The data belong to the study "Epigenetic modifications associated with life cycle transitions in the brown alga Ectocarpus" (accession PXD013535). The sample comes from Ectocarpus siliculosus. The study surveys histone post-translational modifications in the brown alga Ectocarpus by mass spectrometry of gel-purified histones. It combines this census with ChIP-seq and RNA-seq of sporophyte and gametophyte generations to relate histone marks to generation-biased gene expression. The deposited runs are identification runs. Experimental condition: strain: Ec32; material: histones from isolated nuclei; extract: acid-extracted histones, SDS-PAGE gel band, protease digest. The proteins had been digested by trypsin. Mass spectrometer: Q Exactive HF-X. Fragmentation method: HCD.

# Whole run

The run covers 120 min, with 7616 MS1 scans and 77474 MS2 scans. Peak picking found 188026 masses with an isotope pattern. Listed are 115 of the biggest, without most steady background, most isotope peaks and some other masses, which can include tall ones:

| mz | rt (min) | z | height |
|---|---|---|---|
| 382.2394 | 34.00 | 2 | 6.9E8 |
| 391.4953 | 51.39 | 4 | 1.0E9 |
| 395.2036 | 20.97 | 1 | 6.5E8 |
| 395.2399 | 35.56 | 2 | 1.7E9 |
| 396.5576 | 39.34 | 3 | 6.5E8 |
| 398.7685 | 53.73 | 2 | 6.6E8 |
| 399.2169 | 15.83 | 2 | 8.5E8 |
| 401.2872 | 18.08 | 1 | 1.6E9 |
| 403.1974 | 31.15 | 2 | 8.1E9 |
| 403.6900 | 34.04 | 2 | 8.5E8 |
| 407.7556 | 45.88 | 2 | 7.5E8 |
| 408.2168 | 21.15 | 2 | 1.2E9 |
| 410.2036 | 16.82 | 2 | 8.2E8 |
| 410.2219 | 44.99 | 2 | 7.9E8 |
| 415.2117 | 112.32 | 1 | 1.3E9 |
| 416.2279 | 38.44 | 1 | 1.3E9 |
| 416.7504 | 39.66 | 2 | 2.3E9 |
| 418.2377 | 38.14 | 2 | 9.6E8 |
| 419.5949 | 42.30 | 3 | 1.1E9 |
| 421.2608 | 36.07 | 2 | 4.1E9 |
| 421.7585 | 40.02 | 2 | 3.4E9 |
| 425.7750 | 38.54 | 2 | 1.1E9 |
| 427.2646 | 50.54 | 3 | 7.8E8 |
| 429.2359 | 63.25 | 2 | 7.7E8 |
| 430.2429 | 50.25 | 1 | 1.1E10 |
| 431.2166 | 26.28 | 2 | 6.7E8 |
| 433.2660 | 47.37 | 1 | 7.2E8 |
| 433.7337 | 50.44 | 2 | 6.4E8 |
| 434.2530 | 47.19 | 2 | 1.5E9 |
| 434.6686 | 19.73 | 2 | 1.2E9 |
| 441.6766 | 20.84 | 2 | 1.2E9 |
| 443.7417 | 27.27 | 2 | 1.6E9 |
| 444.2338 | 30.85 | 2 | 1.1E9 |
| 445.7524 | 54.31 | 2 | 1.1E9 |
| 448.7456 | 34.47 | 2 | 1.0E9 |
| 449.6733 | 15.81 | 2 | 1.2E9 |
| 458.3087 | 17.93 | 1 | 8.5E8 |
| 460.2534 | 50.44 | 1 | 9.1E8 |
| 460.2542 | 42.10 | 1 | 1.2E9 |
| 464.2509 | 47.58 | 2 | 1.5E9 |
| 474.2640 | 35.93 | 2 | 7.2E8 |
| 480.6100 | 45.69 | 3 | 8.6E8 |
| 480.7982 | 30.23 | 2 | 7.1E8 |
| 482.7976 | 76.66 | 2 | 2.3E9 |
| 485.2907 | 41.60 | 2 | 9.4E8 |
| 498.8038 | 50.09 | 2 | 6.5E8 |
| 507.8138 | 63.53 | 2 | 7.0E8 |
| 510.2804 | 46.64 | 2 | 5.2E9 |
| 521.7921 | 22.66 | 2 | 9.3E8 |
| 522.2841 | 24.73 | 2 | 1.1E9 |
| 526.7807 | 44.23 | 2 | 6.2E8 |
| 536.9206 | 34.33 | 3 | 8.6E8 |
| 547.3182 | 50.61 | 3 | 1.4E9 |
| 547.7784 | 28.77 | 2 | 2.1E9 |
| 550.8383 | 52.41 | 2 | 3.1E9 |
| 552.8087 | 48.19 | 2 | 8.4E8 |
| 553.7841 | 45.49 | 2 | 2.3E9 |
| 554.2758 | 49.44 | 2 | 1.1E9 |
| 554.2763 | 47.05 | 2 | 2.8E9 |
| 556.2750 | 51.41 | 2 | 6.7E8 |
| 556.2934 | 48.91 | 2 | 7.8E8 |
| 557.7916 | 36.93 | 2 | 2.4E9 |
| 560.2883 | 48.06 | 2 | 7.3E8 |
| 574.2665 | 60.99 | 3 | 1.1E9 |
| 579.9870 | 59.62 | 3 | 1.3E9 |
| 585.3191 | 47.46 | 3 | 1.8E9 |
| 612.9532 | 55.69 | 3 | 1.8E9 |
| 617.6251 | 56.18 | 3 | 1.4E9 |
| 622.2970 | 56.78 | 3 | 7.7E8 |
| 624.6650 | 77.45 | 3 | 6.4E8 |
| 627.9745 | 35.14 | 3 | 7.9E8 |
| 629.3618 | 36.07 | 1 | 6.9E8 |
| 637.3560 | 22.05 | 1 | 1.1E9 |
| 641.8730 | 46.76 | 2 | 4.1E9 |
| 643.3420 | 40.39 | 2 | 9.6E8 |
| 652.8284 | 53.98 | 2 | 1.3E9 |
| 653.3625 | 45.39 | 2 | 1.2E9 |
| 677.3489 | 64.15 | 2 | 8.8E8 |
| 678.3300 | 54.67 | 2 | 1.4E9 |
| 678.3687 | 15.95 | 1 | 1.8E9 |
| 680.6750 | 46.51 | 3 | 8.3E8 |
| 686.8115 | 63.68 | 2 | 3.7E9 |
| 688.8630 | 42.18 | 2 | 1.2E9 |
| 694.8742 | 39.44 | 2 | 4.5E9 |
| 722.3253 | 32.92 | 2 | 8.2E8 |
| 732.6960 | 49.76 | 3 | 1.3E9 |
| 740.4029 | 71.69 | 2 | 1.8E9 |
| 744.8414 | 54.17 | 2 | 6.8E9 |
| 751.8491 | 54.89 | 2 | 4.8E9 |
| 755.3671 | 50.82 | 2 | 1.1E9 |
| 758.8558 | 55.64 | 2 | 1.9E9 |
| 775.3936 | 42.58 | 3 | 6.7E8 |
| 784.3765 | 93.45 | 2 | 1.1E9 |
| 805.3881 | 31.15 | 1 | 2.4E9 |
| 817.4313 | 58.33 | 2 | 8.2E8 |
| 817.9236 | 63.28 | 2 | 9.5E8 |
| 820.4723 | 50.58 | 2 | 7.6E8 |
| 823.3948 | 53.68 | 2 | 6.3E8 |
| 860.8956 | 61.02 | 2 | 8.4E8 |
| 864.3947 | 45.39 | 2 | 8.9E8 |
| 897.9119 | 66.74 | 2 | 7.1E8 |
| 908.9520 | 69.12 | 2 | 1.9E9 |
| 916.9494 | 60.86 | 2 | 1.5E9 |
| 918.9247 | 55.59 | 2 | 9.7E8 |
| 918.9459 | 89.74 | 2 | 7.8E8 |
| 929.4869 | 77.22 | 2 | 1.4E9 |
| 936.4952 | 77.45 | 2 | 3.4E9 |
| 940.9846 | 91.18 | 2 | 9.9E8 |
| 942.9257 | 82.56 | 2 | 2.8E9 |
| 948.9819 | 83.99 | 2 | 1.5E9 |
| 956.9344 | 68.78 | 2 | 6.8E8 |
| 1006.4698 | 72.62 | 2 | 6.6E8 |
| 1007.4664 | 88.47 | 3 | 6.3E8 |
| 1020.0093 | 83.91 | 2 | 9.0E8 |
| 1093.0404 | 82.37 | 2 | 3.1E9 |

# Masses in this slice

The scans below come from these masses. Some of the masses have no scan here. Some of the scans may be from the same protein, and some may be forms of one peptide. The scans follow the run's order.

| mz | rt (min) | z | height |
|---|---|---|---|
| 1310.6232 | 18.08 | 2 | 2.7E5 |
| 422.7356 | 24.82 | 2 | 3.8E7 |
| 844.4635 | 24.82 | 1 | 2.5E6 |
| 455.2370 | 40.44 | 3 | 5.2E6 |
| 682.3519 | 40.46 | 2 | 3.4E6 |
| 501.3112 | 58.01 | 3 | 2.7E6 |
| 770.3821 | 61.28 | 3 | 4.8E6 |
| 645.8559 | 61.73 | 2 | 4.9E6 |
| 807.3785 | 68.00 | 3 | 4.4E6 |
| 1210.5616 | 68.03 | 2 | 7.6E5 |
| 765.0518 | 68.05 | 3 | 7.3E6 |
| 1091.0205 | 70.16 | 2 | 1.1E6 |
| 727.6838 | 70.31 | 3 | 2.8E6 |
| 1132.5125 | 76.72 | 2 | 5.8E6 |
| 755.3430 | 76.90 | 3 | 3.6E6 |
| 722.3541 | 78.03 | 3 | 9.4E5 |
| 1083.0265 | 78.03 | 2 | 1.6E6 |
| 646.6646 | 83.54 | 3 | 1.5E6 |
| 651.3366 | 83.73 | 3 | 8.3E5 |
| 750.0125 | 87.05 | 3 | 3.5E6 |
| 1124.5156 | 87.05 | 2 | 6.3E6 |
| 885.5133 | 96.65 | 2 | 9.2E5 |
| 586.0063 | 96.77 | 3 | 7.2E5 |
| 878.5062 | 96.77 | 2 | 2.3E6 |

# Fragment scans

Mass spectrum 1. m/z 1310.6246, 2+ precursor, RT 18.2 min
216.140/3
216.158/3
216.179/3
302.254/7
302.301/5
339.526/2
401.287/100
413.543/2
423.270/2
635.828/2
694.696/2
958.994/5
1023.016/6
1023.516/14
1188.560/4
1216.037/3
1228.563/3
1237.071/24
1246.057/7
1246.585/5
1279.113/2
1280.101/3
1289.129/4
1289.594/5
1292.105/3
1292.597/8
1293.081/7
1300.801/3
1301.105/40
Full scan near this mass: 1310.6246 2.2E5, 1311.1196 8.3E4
Matches: no confident match

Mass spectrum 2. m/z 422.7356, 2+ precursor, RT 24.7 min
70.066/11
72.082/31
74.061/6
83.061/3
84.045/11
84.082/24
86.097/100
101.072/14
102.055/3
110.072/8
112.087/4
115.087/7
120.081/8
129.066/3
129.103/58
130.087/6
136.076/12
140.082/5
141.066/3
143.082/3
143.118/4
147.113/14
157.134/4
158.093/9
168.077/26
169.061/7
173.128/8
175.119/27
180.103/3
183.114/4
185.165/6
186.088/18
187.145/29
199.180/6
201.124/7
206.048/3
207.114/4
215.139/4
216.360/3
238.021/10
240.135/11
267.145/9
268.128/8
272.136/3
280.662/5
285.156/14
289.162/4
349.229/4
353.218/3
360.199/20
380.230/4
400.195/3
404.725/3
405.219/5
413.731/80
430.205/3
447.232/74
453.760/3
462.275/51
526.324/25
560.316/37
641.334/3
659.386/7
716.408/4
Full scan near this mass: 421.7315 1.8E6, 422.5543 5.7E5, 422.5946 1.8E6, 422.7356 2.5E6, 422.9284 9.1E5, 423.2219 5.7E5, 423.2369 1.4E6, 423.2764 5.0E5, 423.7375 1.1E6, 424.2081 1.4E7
Matches:
  QGVLSANR, secure, 99%
Source protein: 40S ribosomal protein S6 (Esi_0861_0003, D7G827)
Peak labels: 175.12: y1, 289.16: y2, 360.20: y3, 447.23: y4, 560.32: y5, 280.66: y5++, 659.39: y6, 716.41: y7, 186.09: b2, 285.16: b3, 272.14: y2-NH3, 430.21: y4-NH3, 168.08: b2-H2O, 169.06: b2-NH3, 267.15: b3-H2O, 268.13: b3-NH3, 380.23: b4-H2O, 101.07: a1, 158.09: a2, 413.73: prec-H2O++, 173.13: internal LS-CO, 183.11: internal LS-H2O, 201.12: internal LS, 72.08: imm(V), 84.05: imm(Q-NH3), 86.10: imm(L/I), 112.09: imm(R-NH3)

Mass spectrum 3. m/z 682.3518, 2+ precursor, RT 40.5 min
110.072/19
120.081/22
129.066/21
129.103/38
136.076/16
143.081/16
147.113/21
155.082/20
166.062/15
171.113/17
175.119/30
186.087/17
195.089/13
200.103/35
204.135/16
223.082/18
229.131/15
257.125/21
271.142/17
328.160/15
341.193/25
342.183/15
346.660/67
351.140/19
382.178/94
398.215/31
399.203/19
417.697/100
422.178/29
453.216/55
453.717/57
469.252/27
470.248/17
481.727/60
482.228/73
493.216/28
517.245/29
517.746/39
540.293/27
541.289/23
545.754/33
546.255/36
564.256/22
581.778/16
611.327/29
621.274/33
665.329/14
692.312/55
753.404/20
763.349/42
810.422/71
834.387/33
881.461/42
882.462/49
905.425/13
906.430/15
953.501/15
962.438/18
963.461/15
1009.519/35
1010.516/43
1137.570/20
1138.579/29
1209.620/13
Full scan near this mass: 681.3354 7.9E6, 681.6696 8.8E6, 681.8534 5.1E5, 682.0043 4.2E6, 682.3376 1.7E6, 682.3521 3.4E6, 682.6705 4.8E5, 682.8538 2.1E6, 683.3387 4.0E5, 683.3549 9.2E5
Matches:
  IRDQLSEEFAR, uncertain, 60%
Source protein: Argininosuccinate synthase (ASS, D8LD12), if the peptide is right
Peak labels: 175.12: y1, 229.13: y2-NH3, 834.39: y7-NH3, 417.70: y7-NH3++, 481.73: y8-NH3++, 120.08: imm(F)

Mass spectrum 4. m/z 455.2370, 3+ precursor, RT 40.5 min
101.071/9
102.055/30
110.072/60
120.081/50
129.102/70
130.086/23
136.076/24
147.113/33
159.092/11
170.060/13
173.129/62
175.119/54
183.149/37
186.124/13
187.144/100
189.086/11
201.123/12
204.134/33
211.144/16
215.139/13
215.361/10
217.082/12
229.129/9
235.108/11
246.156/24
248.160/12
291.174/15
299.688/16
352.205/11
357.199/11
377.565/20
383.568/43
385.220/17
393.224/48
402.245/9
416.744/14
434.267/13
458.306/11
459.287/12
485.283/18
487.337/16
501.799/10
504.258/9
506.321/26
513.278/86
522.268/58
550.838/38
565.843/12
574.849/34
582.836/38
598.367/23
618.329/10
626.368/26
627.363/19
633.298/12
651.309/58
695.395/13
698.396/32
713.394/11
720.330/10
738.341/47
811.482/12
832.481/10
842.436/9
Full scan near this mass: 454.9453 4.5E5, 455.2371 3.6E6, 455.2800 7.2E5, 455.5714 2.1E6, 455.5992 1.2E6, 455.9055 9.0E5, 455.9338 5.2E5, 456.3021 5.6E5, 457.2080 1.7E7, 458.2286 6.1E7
Matches:
  IRDQLSEEFAR, secure, 99%
Source protein: Argininosuccinate synthase (ASS, D8LD12)
Peak labels: 175.12: y1, 246.16: y2, 393.22: y3, 522.27: y4, 651.31: y5, 738.34: y6, 385.22: b3, 513.28: b4, 626.37: b5, 713.39: b6, 357.20: b6++, 842.44: b7, 229.13: y2-NH3, 504.26: y4-H2O, 633.30: y5-H2O, 720.33: y6-H2O, 485.28: a4, 598.37: a5, 101.07: imm(Q), 102.06: imm(E), 120.08: imm(F)

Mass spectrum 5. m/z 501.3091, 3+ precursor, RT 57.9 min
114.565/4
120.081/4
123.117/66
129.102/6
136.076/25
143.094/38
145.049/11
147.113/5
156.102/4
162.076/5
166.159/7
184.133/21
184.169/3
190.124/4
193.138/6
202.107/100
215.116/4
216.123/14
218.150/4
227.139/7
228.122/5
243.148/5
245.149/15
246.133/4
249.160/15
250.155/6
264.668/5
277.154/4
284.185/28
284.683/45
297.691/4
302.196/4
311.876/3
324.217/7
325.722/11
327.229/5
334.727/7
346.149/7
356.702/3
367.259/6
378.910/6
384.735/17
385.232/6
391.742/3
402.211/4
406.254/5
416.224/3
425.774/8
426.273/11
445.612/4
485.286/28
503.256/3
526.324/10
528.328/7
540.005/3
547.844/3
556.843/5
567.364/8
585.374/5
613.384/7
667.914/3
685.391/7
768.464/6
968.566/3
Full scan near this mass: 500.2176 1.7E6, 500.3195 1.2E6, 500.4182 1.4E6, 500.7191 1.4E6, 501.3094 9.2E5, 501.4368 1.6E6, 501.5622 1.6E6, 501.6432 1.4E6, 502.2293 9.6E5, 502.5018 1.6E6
Matches:
  YLLGTSLARPVIAK, probable, 90%
Source protein: Argininosuccinate synthase (ASS, D8LD12)
Peak labels: 147.11: y1, 218.15: y2, 528.33: y10++, 556.84: y11++, 613.38: y12++, 277.15: b2, 129.10: y1-H2O, 425.77: y8-NH3++, 249.16: a2, 136.08: imm(Y)

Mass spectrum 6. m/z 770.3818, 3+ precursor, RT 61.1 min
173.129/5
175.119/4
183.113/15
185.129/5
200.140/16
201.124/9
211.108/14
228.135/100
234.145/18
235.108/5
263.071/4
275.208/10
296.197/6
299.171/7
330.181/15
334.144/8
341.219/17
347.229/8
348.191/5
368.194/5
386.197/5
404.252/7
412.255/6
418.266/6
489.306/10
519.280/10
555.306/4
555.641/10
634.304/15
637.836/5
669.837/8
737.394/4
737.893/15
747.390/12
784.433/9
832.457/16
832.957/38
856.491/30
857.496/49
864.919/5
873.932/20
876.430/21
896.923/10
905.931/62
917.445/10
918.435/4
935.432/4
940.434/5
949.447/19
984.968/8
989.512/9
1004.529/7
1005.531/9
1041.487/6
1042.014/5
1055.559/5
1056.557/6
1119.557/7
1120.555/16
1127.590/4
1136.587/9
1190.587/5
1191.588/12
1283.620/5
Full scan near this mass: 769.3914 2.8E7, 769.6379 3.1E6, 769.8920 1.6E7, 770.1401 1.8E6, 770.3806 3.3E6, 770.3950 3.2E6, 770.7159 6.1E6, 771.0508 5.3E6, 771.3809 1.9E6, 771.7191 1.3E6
Matches:
  LNIASPGTGSQM[+15.9949]FIEIDDEKK, secure, 99%
Source protein: 40S ribosomal protein S6 (Esi_0861_0003, D7G827)
Peak labels: 275.21: y2, 404.25: y3, 519.28: y4, 634.30: y5, 747.39: y6, 876.43: y7, 989.51: y8, 1136.59: y9, 1283.62: y10, 905.93: y16++, 949.45: y17++, 984.97: y18++, 228.14: b2, 341.22: b3, 412.26: b4, 1119.56: y9-NH3, 873.93: y16-CH4SO++, 896.92: y16-H2O++, 917.45: y17-CH4SO++, 940.43: y17-H2O++, 211.11: b2-NH3, 200.14: a2, 185.13: internal IA, 299.17: internal NIA

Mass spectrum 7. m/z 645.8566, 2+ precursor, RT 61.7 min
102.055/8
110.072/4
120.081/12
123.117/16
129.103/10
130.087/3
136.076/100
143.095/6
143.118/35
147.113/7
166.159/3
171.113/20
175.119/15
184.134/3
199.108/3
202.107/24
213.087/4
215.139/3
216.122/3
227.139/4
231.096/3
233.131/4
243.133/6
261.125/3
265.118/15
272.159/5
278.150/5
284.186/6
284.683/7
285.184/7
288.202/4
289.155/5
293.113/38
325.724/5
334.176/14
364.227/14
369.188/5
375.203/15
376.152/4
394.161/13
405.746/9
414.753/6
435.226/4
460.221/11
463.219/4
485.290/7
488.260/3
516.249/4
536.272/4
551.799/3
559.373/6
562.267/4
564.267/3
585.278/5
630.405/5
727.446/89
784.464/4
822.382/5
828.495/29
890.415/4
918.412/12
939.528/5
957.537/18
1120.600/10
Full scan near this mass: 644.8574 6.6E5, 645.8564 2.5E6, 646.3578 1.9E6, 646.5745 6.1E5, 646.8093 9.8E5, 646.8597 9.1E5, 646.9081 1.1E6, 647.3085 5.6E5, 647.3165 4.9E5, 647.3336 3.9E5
Matches:
  GIYETPAGTLLR, secure, 99%
Source protein: Argininosuccinate synthase (ASS, D8LD12)
Peak labels: 175.12: y1, 288.20: y2, 727.45: y7, 364.23: y7++, 828.50: y8, 414.75: y8++, 957.54: y9, 1120.60: y10, 171.11: b2, 334.18: b3, 463.22: b4, 564.27: b5, 405.75: y8-H2O++, 939.53: y9-H2O, 551.80: y10-H2O++, 143.12: a2, 435.23: a4, 536.27: a5, 199.11: internal TP, 213.09: internal ET-H2O, 215.14: internal TL, 231.10: internal ET, 265.12: internal YE-CO, 272.16: internal GTL, 293.11: internal YE, 376.15: internal YET-H2O, 394.16: internal YET, 102.06: imm(E), 136.08: imm(Y)

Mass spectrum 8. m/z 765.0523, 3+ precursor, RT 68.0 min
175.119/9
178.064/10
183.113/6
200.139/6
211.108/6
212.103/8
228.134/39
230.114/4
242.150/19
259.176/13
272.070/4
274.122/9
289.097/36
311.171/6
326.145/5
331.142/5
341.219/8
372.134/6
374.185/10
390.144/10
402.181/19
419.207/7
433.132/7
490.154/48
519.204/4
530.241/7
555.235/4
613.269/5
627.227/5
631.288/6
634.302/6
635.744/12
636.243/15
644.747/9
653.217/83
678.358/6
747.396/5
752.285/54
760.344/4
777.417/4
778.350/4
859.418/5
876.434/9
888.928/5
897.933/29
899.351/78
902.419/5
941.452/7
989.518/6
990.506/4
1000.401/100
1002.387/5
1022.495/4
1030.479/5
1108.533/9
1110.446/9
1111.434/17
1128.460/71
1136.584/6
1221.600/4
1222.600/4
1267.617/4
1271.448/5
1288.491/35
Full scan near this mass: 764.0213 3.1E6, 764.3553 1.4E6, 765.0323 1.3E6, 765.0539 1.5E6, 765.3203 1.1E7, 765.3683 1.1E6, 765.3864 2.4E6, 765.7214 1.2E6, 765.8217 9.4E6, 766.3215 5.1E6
Against scan 6, the neutral mass is about 15.99 Da lighter. The peaks in common include scan 6's b2, b3, y5, y6, y7, y8 and y9. Moved by the same mass, divided by the ion's charge: scan 6's y10 to 1267.62, y16++ to 897.93, y17++ to 941.45.
Matches:
  LNIASPGTGSQMFIEIDDEKK, probable, 90%
Source protein: 40S ribosomal protein S6 (Esi_0861_0003, D7G827)
Peak labels: 634.30: y5, 747.40: y6, 876.43: y7, 989.52: y8, 1136.58: y9, 1267.62: y10, 897.93: y16++, 941.45: y17++, 228.13: b2, 341.22: b3, 888.93: y16-H2O++, 211.11: b2-NH3, 200.14: a2

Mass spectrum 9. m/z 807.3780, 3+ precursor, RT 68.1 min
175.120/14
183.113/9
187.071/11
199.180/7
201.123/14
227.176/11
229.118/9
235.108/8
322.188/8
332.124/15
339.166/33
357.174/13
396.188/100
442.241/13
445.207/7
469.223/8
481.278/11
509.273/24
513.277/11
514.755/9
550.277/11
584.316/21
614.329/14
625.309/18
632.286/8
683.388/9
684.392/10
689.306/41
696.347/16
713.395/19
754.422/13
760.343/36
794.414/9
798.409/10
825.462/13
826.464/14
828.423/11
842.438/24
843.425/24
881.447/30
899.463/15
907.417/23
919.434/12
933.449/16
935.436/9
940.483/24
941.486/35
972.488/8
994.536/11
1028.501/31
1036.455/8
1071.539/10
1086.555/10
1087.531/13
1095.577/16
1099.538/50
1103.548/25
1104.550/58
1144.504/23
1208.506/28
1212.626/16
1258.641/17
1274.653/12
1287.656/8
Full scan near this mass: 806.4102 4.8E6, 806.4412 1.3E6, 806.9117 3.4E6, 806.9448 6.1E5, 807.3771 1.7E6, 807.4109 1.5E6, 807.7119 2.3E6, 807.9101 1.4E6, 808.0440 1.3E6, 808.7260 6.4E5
Matches:
  RISQEVEGEALGDEFAGYM[+15.9949]FR, secure, 99%
Source protein: 40S ribosomal protein S6 (Esi_0861_0003, D7G827)
Peak labels: 175.12: y1, 322.19: y2, 469.22: y3, 632.29: y4, 689.31: y5, 760.34: y6, 907.42: y7, 1036.46: y8, 1208.51: y10, 614.33: b5, 713.40: b6, 842.44: b7, 899.46: b8, 1028.50: b9, 514.76: b9++, 1099.54: b10, 550.28: b10++, 1212.63: b11, 625.31: y5-CH4SO, 696.35: y6-CH4SO, 1144.50: y10-CH4SO, 881.45: b8-H2O, 1071.54: a10

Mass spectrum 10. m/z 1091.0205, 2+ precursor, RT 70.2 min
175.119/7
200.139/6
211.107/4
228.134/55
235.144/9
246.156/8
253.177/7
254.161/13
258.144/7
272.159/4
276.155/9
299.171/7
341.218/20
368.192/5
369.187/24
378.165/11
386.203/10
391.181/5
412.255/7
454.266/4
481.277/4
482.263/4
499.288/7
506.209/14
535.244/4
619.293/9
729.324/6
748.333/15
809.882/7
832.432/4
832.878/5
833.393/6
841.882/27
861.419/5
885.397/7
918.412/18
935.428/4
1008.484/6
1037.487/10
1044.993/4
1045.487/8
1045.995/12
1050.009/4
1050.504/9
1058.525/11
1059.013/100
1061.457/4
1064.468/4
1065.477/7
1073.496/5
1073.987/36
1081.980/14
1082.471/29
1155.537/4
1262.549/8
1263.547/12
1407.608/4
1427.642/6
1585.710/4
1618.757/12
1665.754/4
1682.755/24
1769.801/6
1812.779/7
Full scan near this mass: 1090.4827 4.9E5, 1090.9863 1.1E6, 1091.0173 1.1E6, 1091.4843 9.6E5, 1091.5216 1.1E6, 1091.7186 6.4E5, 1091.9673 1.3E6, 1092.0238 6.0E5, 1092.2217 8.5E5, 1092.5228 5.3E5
Against scan 6, the neutral mass is about 128.10 Da lighter. Shared peaks include scan 6's b2, b3 and b4. Moved by the same mass: that scan's y3 to 276.16 (y2 here), y4 to 391.18 (y3 here), y5 to 506.21 (y4 here), y6 to 619.29 (y5 here), y7 to 748.33 (y6 here).
Matches:
  LNIASPGTGSQM[+15.9949]FIEIDDEK, secure, 99%
Source protein: 40S ribosomal protein S6 (Esi_0861_0003, D7G827)
Peak labels: 276.16: y2, 391.18: y3, 506.21: y4, 619.29: y5, 748.33: y6, 861.42: y7, 1008.48: y8, 1427.64: y12, 1585.71: y14, 1682.76: y15, 841.88: y15++, 1769.80: y16, 885.40: y16++, 228.13: b2, 341.22: b3, 412.26: b4, 499.29: b5, 258.14: y2-H2O, 1618.76: y15-CH4SO, 809.88: y15-CH4SO++, 832.88: y15-H2O++, 211.11: b2-NH3, 481.28: b5-H2O, 482.26: b5-NH3, 200.14: a2, 272.16: internal IAS, 299.17: internal NIA, 386.20: internal NIAS

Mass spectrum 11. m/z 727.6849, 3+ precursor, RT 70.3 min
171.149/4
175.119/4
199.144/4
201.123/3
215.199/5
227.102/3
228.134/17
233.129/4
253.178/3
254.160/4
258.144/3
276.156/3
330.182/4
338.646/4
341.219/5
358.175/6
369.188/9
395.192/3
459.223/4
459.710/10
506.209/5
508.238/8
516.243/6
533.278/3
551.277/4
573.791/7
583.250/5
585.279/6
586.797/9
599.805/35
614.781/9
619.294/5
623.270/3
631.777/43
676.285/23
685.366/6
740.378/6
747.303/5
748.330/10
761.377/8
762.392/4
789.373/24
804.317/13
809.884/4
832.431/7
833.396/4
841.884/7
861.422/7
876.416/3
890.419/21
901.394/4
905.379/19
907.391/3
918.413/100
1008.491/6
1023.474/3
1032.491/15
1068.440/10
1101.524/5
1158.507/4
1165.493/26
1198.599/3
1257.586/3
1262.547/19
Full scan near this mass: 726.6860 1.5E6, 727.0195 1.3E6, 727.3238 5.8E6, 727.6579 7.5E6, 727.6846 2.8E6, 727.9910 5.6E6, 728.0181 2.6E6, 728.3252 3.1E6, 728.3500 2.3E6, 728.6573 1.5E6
The same neutral mass as scan 10, in a different charge state and at about the same time. Shared peaks include that scan's b3, y2, y4, y5, y6, y7, y8 and y15++.
Matches:
  LNIASPGTGSQM[+15.9949]FIEIDDEK, probable, 90%
Source protein: 40S ribosomal protein S6 (Esi_0861_0003, D7G827)
Peak labels: 276.16: y2, 506.21: y4, 619.29: y5, 748.33: y6, 861.42: y7, 1008.49: y8, 841.88: y15++, 228.13: b2, 341.22: b3, 258.14: y2-H2O, 809.88: y15-CH4SO++

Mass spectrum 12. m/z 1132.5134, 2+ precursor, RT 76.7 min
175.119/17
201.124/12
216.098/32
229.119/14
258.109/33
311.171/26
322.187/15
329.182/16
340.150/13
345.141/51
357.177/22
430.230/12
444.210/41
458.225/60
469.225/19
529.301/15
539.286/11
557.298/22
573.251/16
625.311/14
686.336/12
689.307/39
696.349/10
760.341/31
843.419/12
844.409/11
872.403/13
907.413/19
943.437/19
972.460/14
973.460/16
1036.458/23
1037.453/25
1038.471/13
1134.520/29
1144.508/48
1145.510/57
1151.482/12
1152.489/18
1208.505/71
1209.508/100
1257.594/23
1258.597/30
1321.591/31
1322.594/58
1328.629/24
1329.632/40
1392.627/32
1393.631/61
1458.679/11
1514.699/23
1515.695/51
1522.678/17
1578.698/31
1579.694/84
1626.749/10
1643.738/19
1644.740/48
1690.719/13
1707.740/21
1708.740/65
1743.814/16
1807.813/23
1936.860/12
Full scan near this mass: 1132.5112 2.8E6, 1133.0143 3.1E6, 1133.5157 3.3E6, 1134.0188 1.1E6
Relative to scan 9, the neutral mass is about 156.10 Da lighter. The peaks in common include that scan's y1, y2, y3, y5, y6, y7, y8 and y10. Moved by the same mass: that scan's b5 to 458.23 (b4 here), b6 to 557.30 (b5 here), b7 to 686.34 (b6 here), b9 to 872.40 (b8 here), b10 to 943.44 (b9 here).
Matches:
  ISQEVEGEALGDEFAGYM[+15.9949]FR, secure, 99%
Source protein: 40S ribosomal protein S6 (Esi_0861_0003, D7G827)
Peak labels: 175.12: y1, 322.19: y2, 469.23: y3, 689.31: y5, 760.34: y6, 907.41: y7, 1036.46: y8, 1151.48: y9, 1208.51: y10, 1321.59: y11, 1392.63: y12, 1578.70: y14, 1707.74: y15, 201.12: b2, 329.18: b3, 458.23: b4, 557.30: b5, 686.34: b6, 872.40: b8, 943.44: b9, 625.31: y5-CH4SO, 696.35: y6-CH4SO, 843.42: y7-CH4SO, 972.46: y8-CH4SO, 1144.51: y10-CH4SO, 1257.59: y11-CH4SO, 1328.63: y12-CH4SO, 1514.70: y14-CH4SO, 1643.74: y15-CH4SO, 1690.72: y15-NH3, 311.17: b3-H2O, 539.29: b5-H2O, 430.23: a4, 529.30: a5, 844.41: a8, 258.11: internal GEA, 345.14: internal SQE, 357.18: internal QEV, 444.21: internal SQEV, 973.46: y8-CH4SO M+1, 1037.45: y8 M+1, 1145.51: y10-CH4SO M+1, 1209.51: y10 M+1, 1258.60: y11-CH4SO M+1

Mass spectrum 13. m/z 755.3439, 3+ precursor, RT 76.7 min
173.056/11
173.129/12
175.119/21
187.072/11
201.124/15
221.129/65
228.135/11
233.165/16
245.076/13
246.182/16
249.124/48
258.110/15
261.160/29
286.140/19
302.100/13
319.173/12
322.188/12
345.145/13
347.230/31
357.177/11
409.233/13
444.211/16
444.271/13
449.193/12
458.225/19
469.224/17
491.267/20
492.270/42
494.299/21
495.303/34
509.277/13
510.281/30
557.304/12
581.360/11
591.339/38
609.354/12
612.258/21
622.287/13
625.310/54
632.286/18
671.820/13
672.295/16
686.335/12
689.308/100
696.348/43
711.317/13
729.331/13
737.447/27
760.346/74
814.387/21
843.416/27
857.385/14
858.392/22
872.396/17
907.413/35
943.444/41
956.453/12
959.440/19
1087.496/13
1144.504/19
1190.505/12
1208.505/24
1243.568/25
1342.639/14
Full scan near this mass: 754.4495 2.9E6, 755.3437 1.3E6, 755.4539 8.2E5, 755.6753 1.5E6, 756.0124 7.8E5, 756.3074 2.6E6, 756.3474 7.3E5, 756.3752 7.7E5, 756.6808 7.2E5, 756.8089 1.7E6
The same neutral mass as scan 12, at another charge and at about the same time. Shared peaks include that scan's b9, y1, y2, y3, y5, y6, y7 and y10.
Matches:
  ISQEVEGEALGDEFAGYM[+15.9949]FR, secure, 99%
Source protein: 40S ribosomal protein S6 (Esi_0861_0003, D7G827)
Peak labels: 175.12: y1, 322.19: y2, 469.22: y3, 632.29: y4, 689.31: y5, 760.35: y6, 907.41: y7, 1208.51: y10, 201.12: b2, 458.23: b4, 686.34: b6, 872.40: b8, 943.44: b9, 625.31: y5-CH4SO, 696.35: y6-CH4SO, 843.42: y7-CH4SO, 1144.50: y10-CH4SO, 1190.51: y10-H2O, 173.13: a2, 258.11: internal GEA, 286.14: internal VEG, 302.10: internal GDE, 357.18: internal QEV, 444.21: internal SQEV
Likely co-fragmented peptide: TFMGSLGEVVSAEVQSHADSGR [z=3] - 249.12: b2, 319.17: y3, 729.33: y7, 857.39: y8, 956.45: y9, 1243.57: y12, 1342.64: y13

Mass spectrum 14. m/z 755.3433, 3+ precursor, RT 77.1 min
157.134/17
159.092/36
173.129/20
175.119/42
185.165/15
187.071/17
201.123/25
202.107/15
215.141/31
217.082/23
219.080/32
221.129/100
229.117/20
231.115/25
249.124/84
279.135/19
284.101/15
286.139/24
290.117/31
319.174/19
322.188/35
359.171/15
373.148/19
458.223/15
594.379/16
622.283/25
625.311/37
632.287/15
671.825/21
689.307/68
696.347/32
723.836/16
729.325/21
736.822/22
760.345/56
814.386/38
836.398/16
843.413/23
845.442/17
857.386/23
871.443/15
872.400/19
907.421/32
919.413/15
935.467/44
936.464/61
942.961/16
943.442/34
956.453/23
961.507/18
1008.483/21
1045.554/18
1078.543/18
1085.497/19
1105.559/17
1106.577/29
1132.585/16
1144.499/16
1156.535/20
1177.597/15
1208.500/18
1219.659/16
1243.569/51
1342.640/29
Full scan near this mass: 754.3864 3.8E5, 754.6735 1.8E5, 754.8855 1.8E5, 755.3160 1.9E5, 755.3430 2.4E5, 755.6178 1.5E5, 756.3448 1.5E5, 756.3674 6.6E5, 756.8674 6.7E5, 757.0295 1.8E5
Same precursor as scan 13 and at about the same time. Recurring here: that scan's b9, y1, y2, y4, y5, y6, y7 and y10.
Matches:
  ISQEVEGEALGDEFAGYM[+15.9949]FR, secure, 99%
Source protein: 40S ribosomal protein S6 (Esi_0861_0003, D7G827)
Peak labels: 175.12: y1, 322.19: y2, 632.29: y4, 689.31: y5, 760.35: y6, 907.42: y7, 1208.50: y10, 201.12: b2, 458.22: b4, 872.40: b8, 943.44: b9, 625.31: y5-CH4SO, 696.35: y6-CH4SO, 843.41: y7-CH4SO, 1144.50: y10-CH4SO, 173.13: a2, 286.14: internal VEG
Likely co-fragmented peptide: TFMGSLGEVVSAEVQSHADSGR [z=3] - 249.12: b2, 319.17: y3, 729.33: y7, 857.39: y8, 956.45: y9, 1085.50: y10, 1156.54: y11, 1243.57: y12, 1342.64: y13

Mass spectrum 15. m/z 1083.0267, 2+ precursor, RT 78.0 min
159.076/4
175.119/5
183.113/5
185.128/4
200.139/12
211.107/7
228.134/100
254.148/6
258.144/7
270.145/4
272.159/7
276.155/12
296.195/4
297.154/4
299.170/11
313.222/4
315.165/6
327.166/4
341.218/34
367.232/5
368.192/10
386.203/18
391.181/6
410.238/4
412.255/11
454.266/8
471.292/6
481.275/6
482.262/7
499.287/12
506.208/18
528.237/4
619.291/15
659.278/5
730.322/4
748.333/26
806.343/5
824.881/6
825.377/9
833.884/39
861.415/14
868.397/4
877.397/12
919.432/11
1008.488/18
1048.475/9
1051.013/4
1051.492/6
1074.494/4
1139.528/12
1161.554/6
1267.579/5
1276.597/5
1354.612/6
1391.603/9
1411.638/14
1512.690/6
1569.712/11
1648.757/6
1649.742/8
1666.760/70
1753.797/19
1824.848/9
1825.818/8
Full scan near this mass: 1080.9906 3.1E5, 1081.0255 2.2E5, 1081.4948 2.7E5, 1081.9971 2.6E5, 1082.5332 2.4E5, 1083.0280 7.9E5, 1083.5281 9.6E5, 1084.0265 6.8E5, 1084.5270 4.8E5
Against scan 10, this peptide measures about 15.99 Da lighter. Shared peaks include that scan's b5, y2, y3, y4, y5, y6, y7 and y8. Moved by the same mass, divided by the ion's charge: that scan's y12 to 1411.64, y14 to 1569.71, y15 to 1666.76, y15++ to 833.88, y16 to 1753.80.
Matches:
  LNIASPGTGSQMFIEIDDEK, secure, 99%
Source protein: 40S ribosomal protein S6 (Esi_0861_0003, D7G827)
Peak labels: 276.16: y2, 391.18: y3, 506.21: y4, 619.29: y5, 748.33: y6, 861.42: y7, 1008.49: y8, 1139.53: y9, 1267.58: y10, 1354.61: y11, 1411.64: y12, 1512.69: y13, 1569.71: y14, 1666.76: y15, 833.88: y15++, 1753.80: y16, 877.40: y16++, 228.13: b2, 341.22: b3, 412.26: b4, 499.29: b5, 258.14: y2-H2O, 730.32: y6-H2O, 1648.76: y15-H2O, 1649.74: y15-NH3, 824.88: y15-H2O++, 825.38: y15-NH3++, 868.40: y16-H2O++, 211.11: b2-NH3, 481.28: b5-H2O, 482.26: b5-NH3, 200.14: a2, 313.22: a3, 471.29: a5, 159.08: internal AS, 185.13: internal IA, 254.15: internal IAS-H2O, 272.16: internal IAS, 299.17: internal NIA, 386.20: internal NIAS, 528.24: internal PGTGSQ

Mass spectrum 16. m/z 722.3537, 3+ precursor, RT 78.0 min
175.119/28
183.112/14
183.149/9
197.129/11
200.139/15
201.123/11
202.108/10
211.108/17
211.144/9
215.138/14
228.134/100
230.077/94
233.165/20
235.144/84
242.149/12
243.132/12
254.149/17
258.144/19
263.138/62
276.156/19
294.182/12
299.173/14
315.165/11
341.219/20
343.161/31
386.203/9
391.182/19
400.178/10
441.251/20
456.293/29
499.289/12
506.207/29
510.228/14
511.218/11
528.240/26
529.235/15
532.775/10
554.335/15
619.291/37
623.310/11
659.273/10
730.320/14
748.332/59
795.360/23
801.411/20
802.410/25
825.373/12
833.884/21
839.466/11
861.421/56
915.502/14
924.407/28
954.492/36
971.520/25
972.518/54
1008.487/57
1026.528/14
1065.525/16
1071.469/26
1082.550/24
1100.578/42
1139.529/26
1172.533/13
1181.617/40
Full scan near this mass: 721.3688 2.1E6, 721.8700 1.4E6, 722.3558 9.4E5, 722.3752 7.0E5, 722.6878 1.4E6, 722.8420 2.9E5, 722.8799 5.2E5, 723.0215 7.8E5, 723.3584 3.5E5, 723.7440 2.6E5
Same neutral mass as scan 15, in a different charge state and at about the same time. The peaks in common include scan 15's y3, y4, y5, y6, y7, y8, y9 and y15++.
Matches:
  LNIASPGTGSQMFIEIDDEK, secure, 99%
Source protein: 40S ribosomal protein S6 (Esi_0861_0003, D7G827)
Peak labels: 276.16: y2, 391.18: y3, 506.21: y4, 619.29: y5, 748.33: y6, 861.42: y7, 1008.49: y8, 1139.53: y9, 833.88: y15++, 228.13: b2, 341.22: b3, 499.29: b5, 1026.53: b11, 258.14: y2-H2O, 730.32: y6-H2O, 825.37: y15-NH3++, 211.11: b2-NH3, 200.14: a2, 299.17: internal NIA, 343.16: internal SPGT, 386.20: internal NIAS, 528.24: internal PGTGSQ

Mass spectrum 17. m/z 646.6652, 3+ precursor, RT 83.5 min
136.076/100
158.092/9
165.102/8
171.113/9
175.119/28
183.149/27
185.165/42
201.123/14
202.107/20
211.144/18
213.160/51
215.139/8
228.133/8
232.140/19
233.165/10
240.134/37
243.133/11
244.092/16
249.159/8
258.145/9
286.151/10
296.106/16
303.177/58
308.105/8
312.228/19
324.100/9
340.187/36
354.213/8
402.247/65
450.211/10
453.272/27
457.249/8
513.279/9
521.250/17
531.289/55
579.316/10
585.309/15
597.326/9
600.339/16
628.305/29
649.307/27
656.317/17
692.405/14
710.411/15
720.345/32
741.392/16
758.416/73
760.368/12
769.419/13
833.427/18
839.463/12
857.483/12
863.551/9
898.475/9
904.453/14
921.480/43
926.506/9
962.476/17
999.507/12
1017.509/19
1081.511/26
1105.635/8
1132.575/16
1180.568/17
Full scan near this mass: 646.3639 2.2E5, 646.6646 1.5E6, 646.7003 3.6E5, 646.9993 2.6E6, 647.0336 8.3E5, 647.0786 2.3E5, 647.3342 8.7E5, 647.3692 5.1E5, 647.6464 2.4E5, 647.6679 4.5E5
Matches:
  EKPLELFC[+57.0215]YLNEVAGR, secure, 99%
Source protein: Argininosuccinate synthase (ASS, D8LD12)
Peak labels: 175.12: y1, 232.14: y2, 303.18: y3, 402.25: y4, 531.29: y5, 758.42: y7, 921.48: y8, 1081.51: y9, 258.15: b2, 597.33: b5, 710.41: b6, 857.48: b7, 1017.51: b8, 1180.57: b9, 158.09: y1-NH3, 286.15: y3-NH3, 513.28: y5-H2O, 628.31: y6-NH3, 741.39: y7-NH3, 904.45: y8-NH3, 240.13: b2-H2O, 579.32: b5-H2O, 692.41: b6-H2O, 839.46: b7-H2O, 999.51: b8-H2O, 760.37: b12-NH3++, 171.11: internal VA, 183.15: internal PL-CO, 211.14: internal PL, 215.14: internal LE-CO, 228.13: internal LN, 243.13: internal LE, 244.09: internal NE, 296.11: internal C[+57.0215]Y-CO, 308.11: internal FC[+57.0215], 324.10: internal C[+57.0215]Y, 340.19: internal PLE, 453.27: internal PLEL, 600.34: internal PLELF, 136.08: imm(Y)
Likely co-fragmented peptide: LVVIGGGPIGLELAQAM[+15.9949]QR [z=3] - 213.16: b2, 312.23: b3, 450.21: y3, 521.25: y4, 649.31: y5, 720.35: y6, 833.43: y7, 962.48: y8, 1132.58: y10

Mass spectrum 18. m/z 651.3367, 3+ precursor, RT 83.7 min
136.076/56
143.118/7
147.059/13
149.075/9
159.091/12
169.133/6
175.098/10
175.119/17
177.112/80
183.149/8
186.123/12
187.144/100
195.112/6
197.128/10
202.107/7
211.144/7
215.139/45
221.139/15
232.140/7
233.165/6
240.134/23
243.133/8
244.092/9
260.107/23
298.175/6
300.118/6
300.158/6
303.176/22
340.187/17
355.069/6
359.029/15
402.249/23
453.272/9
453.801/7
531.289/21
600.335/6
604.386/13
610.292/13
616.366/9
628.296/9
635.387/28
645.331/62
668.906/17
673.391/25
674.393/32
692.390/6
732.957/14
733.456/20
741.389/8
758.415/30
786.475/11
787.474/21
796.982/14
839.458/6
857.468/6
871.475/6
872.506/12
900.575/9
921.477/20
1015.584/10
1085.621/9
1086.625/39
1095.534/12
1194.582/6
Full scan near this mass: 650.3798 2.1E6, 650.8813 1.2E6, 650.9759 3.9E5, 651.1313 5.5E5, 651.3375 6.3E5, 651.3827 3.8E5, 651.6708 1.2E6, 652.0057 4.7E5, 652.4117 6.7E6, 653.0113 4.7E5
Compared with scan 17, the neutral mass is about 14.01 Da heavier. The peaks in common include that scan's b7, y1, y2, y3, y4, y5, y7 and y8. Moved by the same mass: that scan's b9 to 1194.58, y9 to 1095.53.
Matches:
  EKPLELFC[+71.0371]YLNEVAGR, probable, 90%
Source protein: Argininosuccinate synthase (ASS, D8LD12)
Peak labels: 175.12: y1, 232.14: y2, 303.18: y3, 402.25: y4, 531.29: y5, 645.33: y6, 758.42: y7, 921.48: y8, 1095.53: y9, 857.47: b7, 1194.58: b9, 741.39: y7-NH3, 240.13: b2-H2O, 692.39: b6-H2O, 839.46: b7-H2O, 300.16: internal EVA, 340.19: internal PLE, 453.27: internal PLEL, 600.34: internal PLELF, 136.08: imm(Y)

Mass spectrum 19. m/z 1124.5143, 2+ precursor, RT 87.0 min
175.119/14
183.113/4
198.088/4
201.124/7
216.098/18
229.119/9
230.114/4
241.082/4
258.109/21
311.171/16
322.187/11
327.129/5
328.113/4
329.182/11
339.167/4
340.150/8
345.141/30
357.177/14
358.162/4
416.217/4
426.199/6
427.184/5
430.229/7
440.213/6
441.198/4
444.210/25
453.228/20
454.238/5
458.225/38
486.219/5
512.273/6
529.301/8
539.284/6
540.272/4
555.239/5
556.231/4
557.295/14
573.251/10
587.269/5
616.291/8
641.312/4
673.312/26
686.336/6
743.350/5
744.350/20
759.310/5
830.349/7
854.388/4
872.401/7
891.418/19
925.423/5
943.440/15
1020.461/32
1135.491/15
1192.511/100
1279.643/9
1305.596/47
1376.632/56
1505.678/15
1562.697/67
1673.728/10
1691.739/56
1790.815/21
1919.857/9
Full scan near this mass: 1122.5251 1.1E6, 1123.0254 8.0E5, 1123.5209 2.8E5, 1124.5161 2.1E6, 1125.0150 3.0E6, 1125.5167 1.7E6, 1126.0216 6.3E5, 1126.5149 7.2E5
Against scan 14, the neutral mass is about 15.99 Da lighter. Recurring here: scan 14's b2, b4, b8, b9, y1 and y2. Moved by the same mass: scan 14's y4 to 616.29, y5 to 673.31, y6 to 744.35, y7 to 891.42, y10 to 1192.51.
Matches:
  ISQEVEGEALGDEFAGYMFR, secure, 99%
Source protein: 40S ribosomal protein S6 (Esi_0861_0003, D7G827)
Peak labels: 175.12: y1, 322.19: y2, 453.23: y3, 616.29: y4, 673.31: y5, 744.35: y6, 891.42: y7, 1020.46: y8, 1135.49: y9, 1192.51: y10, 1305.60: y11, 1376.63: y12, 1505.68: y13, 1562.70: y14, 1691.74: y15, 1790.82: y16, 1919.86: y17, 201.12: b2, 329.18: b3, 458.23: b4, 557.30: b5, 686.34: b6, 872.40: b8, 943.44: b9, 1673.73: y15-H2O, 183.11: b2-H2O, 311.17: b3-H2O, 440.21: b4-H2O, 441.20: b4-NH3, 539.28: b5-H2O, 540.27: b5-NH3, 854.39: b8-H2O, 925.42: b9-H2O, 430.23: a4, 529.30: a5, 198.09: internal SQ-H2O, 216.10: internal SQ, 229.12: internal EV, 230.11: internal QE-CO, 258.11: internal QE, 327.13: internal SQE-H2O, 339.17: internal QEV-H2O, 340.15: internal EVE-H2O, 345.14: internal SQE, 357.18: internal QEV, 358.16: internal EVE, 444.21: internal SQEV, 486.22: internal QEVE

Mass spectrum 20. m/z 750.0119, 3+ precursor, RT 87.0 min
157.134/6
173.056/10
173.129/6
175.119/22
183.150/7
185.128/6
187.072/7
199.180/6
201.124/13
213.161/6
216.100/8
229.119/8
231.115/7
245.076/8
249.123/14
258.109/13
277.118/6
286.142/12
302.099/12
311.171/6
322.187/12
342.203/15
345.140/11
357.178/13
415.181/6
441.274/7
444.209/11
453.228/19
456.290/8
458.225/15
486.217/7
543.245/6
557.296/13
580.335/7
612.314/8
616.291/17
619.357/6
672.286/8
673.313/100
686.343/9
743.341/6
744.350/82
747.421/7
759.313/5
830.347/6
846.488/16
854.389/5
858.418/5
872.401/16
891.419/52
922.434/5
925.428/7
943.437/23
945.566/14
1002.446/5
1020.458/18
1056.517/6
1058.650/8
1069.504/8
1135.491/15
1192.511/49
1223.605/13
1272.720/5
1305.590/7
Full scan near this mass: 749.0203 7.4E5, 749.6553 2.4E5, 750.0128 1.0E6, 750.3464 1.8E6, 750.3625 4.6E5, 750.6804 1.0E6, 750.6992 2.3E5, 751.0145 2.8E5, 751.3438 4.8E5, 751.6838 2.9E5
The same neutral mass as scan 19, at another charge and at about the same time. Recurring here: scan 19's y4, y5, y6, y7, y8, y9, y10 and y11.
Matches:
  ISQEVEGEALGDEFAGYMFR, secure, 99%
Source protein: 40S ribosomal protein S6 (Esi_0861_0003, D7G827)
Peak labels: 175.12: y1, 322.19: y2, 453.23: y3, 616.29: y4, 673.31: y5, 744.35: y6, 891.42: y7, 1020.46: y8, 1135.49: y9, 1192.51: y10, 1305.59: y11, 201.12: b2, 458.23: b4, 557.30: b5, 872.40: b8, 943.44: b9, 1056.52: b10, 1002.45: y8-H2O, 311.17: b3-H2O, 854.39: b8-H2O, 925.43: b9-H2O, 173.13: a2, 157.13: internal AL-CO, 173.06: internal GD, 185.13: internal AL, 187.07: internal EG, 216.10: internal SQ, 229.12: internal EV, 245.08: internal DE, 249.12: internal EF-CO, 258.11: internal QE, 277.12: internal EF, 286.14: internal VEG, 302.10: internal GDE, 345.14: internal SQE, 357.18: internal QEV, 415.18: internal EVEG, 444.21: internal SQEV, 486.22: internal QEVE
Likely co-fragmented peptide: LLDVLVVQYPALR [z=2] - 342.20: b3, 441.27: b4, 456.29: y4, 619.36: y5, 846.49: y7

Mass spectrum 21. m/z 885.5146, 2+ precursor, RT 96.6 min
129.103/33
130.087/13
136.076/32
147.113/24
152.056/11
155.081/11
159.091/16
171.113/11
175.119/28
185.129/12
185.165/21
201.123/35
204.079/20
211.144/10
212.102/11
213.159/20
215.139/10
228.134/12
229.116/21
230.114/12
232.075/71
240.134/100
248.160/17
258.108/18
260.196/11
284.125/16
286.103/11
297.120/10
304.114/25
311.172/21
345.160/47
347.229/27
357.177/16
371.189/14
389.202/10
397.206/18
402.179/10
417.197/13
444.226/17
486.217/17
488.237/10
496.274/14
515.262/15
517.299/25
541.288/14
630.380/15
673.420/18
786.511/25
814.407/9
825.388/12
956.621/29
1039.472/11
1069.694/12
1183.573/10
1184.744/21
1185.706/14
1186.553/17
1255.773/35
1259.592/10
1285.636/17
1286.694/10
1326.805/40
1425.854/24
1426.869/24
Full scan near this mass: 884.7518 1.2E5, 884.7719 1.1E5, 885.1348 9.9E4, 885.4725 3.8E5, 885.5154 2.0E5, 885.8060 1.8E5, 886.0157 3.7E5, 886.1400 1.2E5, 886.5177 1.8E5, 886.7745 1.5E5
Matches:
  GC[+71.0371]IVAADLAVLNLVVTK, favoured, 75%
Source protein: 40S ribosomal protein S6 (Esi_0861_0003, D7G827), if the peptide is right
Peak labels: 147.11: y1, 248.16: y2, 347.23: y3, 673.42: y6, 786.51: y7, 956.62: y9, 1069.69: y10, 1184.74: y11, 1255.77: y12, 1326.81: y13, 1425.85: y14, 232.08: b2, 345.16: b3, 444.23: b4, 515.26: b5, 814.41: b8, 129.10: y1-H2O, 130.09: y1-NH3, 204.08: a2, 258.11: internal AAD, 357.18: internal VAAD, 1426.87: y14 M+1

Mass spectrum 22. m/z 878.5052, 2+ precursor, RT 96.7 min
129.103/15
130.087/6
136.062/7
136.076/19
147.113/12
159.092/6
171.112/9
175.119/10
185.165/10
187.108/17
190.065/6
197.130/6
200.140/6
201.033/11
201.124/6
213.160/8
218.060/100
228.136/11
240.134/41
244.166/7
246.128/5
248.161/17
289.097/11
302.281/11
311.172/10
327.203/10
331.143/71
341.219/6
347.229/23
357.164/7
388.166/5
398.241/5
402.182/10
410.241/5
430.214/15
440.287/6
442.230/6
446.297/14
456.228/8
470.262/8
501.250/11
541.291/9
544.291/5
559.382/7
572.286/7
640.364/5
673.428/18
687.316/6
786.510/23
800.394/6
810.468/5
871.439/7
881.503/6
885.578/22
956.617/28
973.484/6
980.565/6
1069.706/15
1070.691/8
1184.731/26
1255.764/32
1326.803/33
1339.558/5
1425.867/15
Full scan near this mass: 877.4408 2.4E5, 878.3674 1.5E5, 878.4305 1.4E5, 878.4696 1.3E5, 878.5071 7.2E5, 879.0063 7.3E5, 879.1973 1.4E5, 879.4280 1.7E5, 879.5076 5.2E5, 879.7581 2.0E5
Matches:
  GC[+57.0215]IVAADLAVLNLVVTK, secure, 99%
Source protein: 40S ribosomal protein S6 (Esi_0861_0003, D7G827)
Peak labels: 147.11: y1, 248.16: y2, 347.23: y3, 446.30: y4, 559.38: y5, 673.43: y6, 786.51: y7, 885.58: y8, 956.62: y9, 1069.71: y10, 1184.73: y11, 1255.76: y12, 1326.80: y13, 1425.87: y14, 218.06: b2, 331.14: b3, 430.21: b4, 501.25: b5, 572.29: b6, 687.32: b7, 800.39: b8, 871.44: b9, 129.10: y1-H2O, 130.09: y1-NH3, 190.07: a2, 544.29: a6, 171.11: internal VA, 185.17: internal IV-CO, 200.14: internal LN-CO, 201.12: internal VT, 213.16: internal IV, 228.14: internal LN, 327.20: internal VLN, 341.22: internal LNL, 398.24: internal AVLN, 440.29: internal VLNL

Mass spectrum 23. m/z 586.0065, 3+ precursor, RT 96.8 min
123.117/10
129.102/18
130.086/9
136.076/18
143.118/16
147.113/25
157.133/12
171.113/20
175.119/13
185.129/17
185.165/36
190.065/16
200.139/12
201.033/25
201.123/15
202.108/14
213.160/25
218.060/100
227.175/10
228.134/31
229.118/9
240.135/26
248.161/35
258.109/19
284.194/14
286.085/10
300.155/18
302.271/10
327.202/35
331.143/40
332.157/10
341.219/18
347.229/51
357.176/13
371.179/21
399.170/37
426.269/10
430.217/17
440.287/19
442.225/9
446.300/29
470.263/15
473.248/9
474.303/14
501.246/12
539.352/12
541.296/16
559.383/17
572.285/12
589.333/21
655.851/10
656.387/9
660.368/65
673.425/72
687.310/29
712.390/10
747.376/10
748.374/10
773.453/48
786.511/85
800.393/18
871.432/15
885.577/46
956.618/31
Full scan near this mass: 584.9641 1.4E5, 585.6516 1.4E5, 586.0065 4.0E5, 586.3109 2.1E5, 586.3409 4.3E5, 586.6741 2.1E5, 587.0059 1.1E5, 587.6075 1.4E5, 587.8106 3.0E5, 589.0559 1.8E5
Same neutral mass as scan 22, at another charge and at about the same time. Shared peaks include scan 22's y2, y3, y4, y5, y6, y7, y8 and y9.
Matches:
  GC[+57.0215]IVAADLAVLNLVVTK, secure, 99%
Source protein: 40S ribosomal protein S6 (Esi_0861_0003, D7G827)
Peak labels: 147.11: y1, 248.16: y2, 347.23: y3, 446.30: y4, 559.38: y5, 673.43: y6, 786.51: y7, 885.58: y8, 956.62: y9, 218.06: b2, 331.14: b3, 430.22: b4, 501.25: b5, 572.29: b6, 687.31: b7, 800.39: b8, 871.43: b9, 129.10: y1-H2O, 130.09: y1-NH3, 190.07: a2, 143.12: internal VA-CO, 157.13: internal LA-CO, 171.11: internal VA, 185.13: internal LA, 185.17: internal IV-CO, 200.14: internal LN-CO, 201.12: internal VT, 213.16: internal IV, 228.13: internal LN, 229.12: internal DL, 258.11: internal AAD, 300.16: internal ADL, 327.20: internal VLN, 341.22: internal LNL, 357.18: internal VAAD, 426.27: internal NLVV, 440.29: internal VLNL

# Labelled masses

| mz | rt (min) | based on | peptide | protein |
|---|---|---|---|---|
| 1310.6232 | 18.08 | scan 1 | not assigned | - |
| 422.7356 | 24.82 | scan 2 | QGVLSANR | 40S ribosomal protein S6 (D7G827) |
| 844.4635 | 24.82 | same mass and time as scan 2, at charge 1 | QGVLSANR | 40S ribosomal protein S6 (D7G827) |
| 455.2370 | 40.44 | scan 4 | IRDQLSEEFAR | ASS |
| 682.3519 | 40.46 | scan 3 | IRDQLSEEFAR (uncertain) | ASS, if the peptide is right |
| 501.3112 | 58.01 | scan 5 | YLLGTSLARPVIAK | ASS |
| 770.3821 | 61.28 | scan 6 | LNIASPGTGSQM[+15.9949]FIEIDDEKK | 40S ribosomal protein S6 (D7G827) |
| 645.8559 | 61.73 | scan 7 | GIYETPAGTLLR | ASS |
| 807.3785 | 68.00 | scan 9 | RISQEVEGEALGDEFAGYM[+15.9949]FR | 40S ribosomal protein S6 (D7G827) |
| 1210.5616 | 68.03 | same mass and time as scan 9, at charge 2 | RISQEVEGEALGDEFAGYM[+15.9949]FR | 40S ribosomal protein S6 (D7G827) |
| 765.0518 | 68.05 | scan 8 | LNIASPGTGSQMFIEIDDEKK | 40S ribosomal protein S6 (D7G827) |
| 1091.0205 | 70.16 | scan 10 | LNIASPGTGSQM[+15.9949]FIEIDDEK | 40S ribosomal protein S6 (D7G827) |
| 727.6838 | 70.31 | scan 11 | LNIASPGTGSQM[+15.9949]FIEIDDEK | 40S ribosomal protein S6 (D7G827) |
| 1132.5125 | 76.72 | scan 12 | ISQEVEGEALGDEFAGYM[+15.9949]FR | 40S ribosomal protein S6 (D7G827) |
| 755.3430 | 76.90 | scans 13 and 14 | ISQEVEGEALGDEFAGYM[+15.9949]FR | 40S ribosomal protein S6 (D7G827) |
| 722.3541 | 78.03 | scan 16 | LNIASPGTGSQMFIEIDDEK | 40S ribosomal protein S6 (D7G827) |
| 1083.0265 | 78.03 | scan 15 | LNIASPGTGSQMFIEIDDEK | 40S ribosomal protein S6 (D7G827) |
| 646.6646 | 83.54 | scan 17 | EKPLELFC[+57.0215]YLNEVAGR | ASS |
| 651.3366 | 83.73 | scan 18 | EKPLELFC[+71.0371]YLNEVAGR | ASS |
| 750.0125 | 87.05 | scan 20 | ISQEVEGEALGDEFAGYMFR | 40S ribosomal protein S6 (D7G827) |
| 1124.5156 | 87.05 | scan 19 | ISQEVEGEALGDEFAGYMFR | 40S ribosomal protein S6 (D7G827) |
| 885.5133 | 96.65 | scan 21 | GC[+71.0371]IVAADLAVLNLVVTK (uncertain) | 40S ribosomal protein S6 (D7G827), if the peptide is right |
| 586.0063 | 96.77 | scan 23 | GC[+57.0215]IVAADLAVLNLVVTK | 40S ribosomal protein S6 (D7G827) |
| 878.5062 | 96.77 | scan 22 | GC[+57.0215]IVAADLAVLNLVVTK | 40S ribosomal protein S6 (D7G827) |

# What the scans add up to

- Scans 2, 6, 8, 9, 10, 11, 12, 13, 14, 15, 16, 19, 20, 22 and 23: 6 peptides of 40S ribosomal protein S6 (Esi_0861_0003, D7G827). These scans cover residues 3-23, 31-51, 65-72 and 99-115 of its 242 residues. Scan 21 may belong here too.
- Scans 4, 5, 7, 17 and 18: 4 peptides of Argininosuccinate synthase (ASS, D8LD12). These scans cover residues 99-112, 257-272, 292-303 and 321-331 of its 432 residues. Scan 3 may belong here too.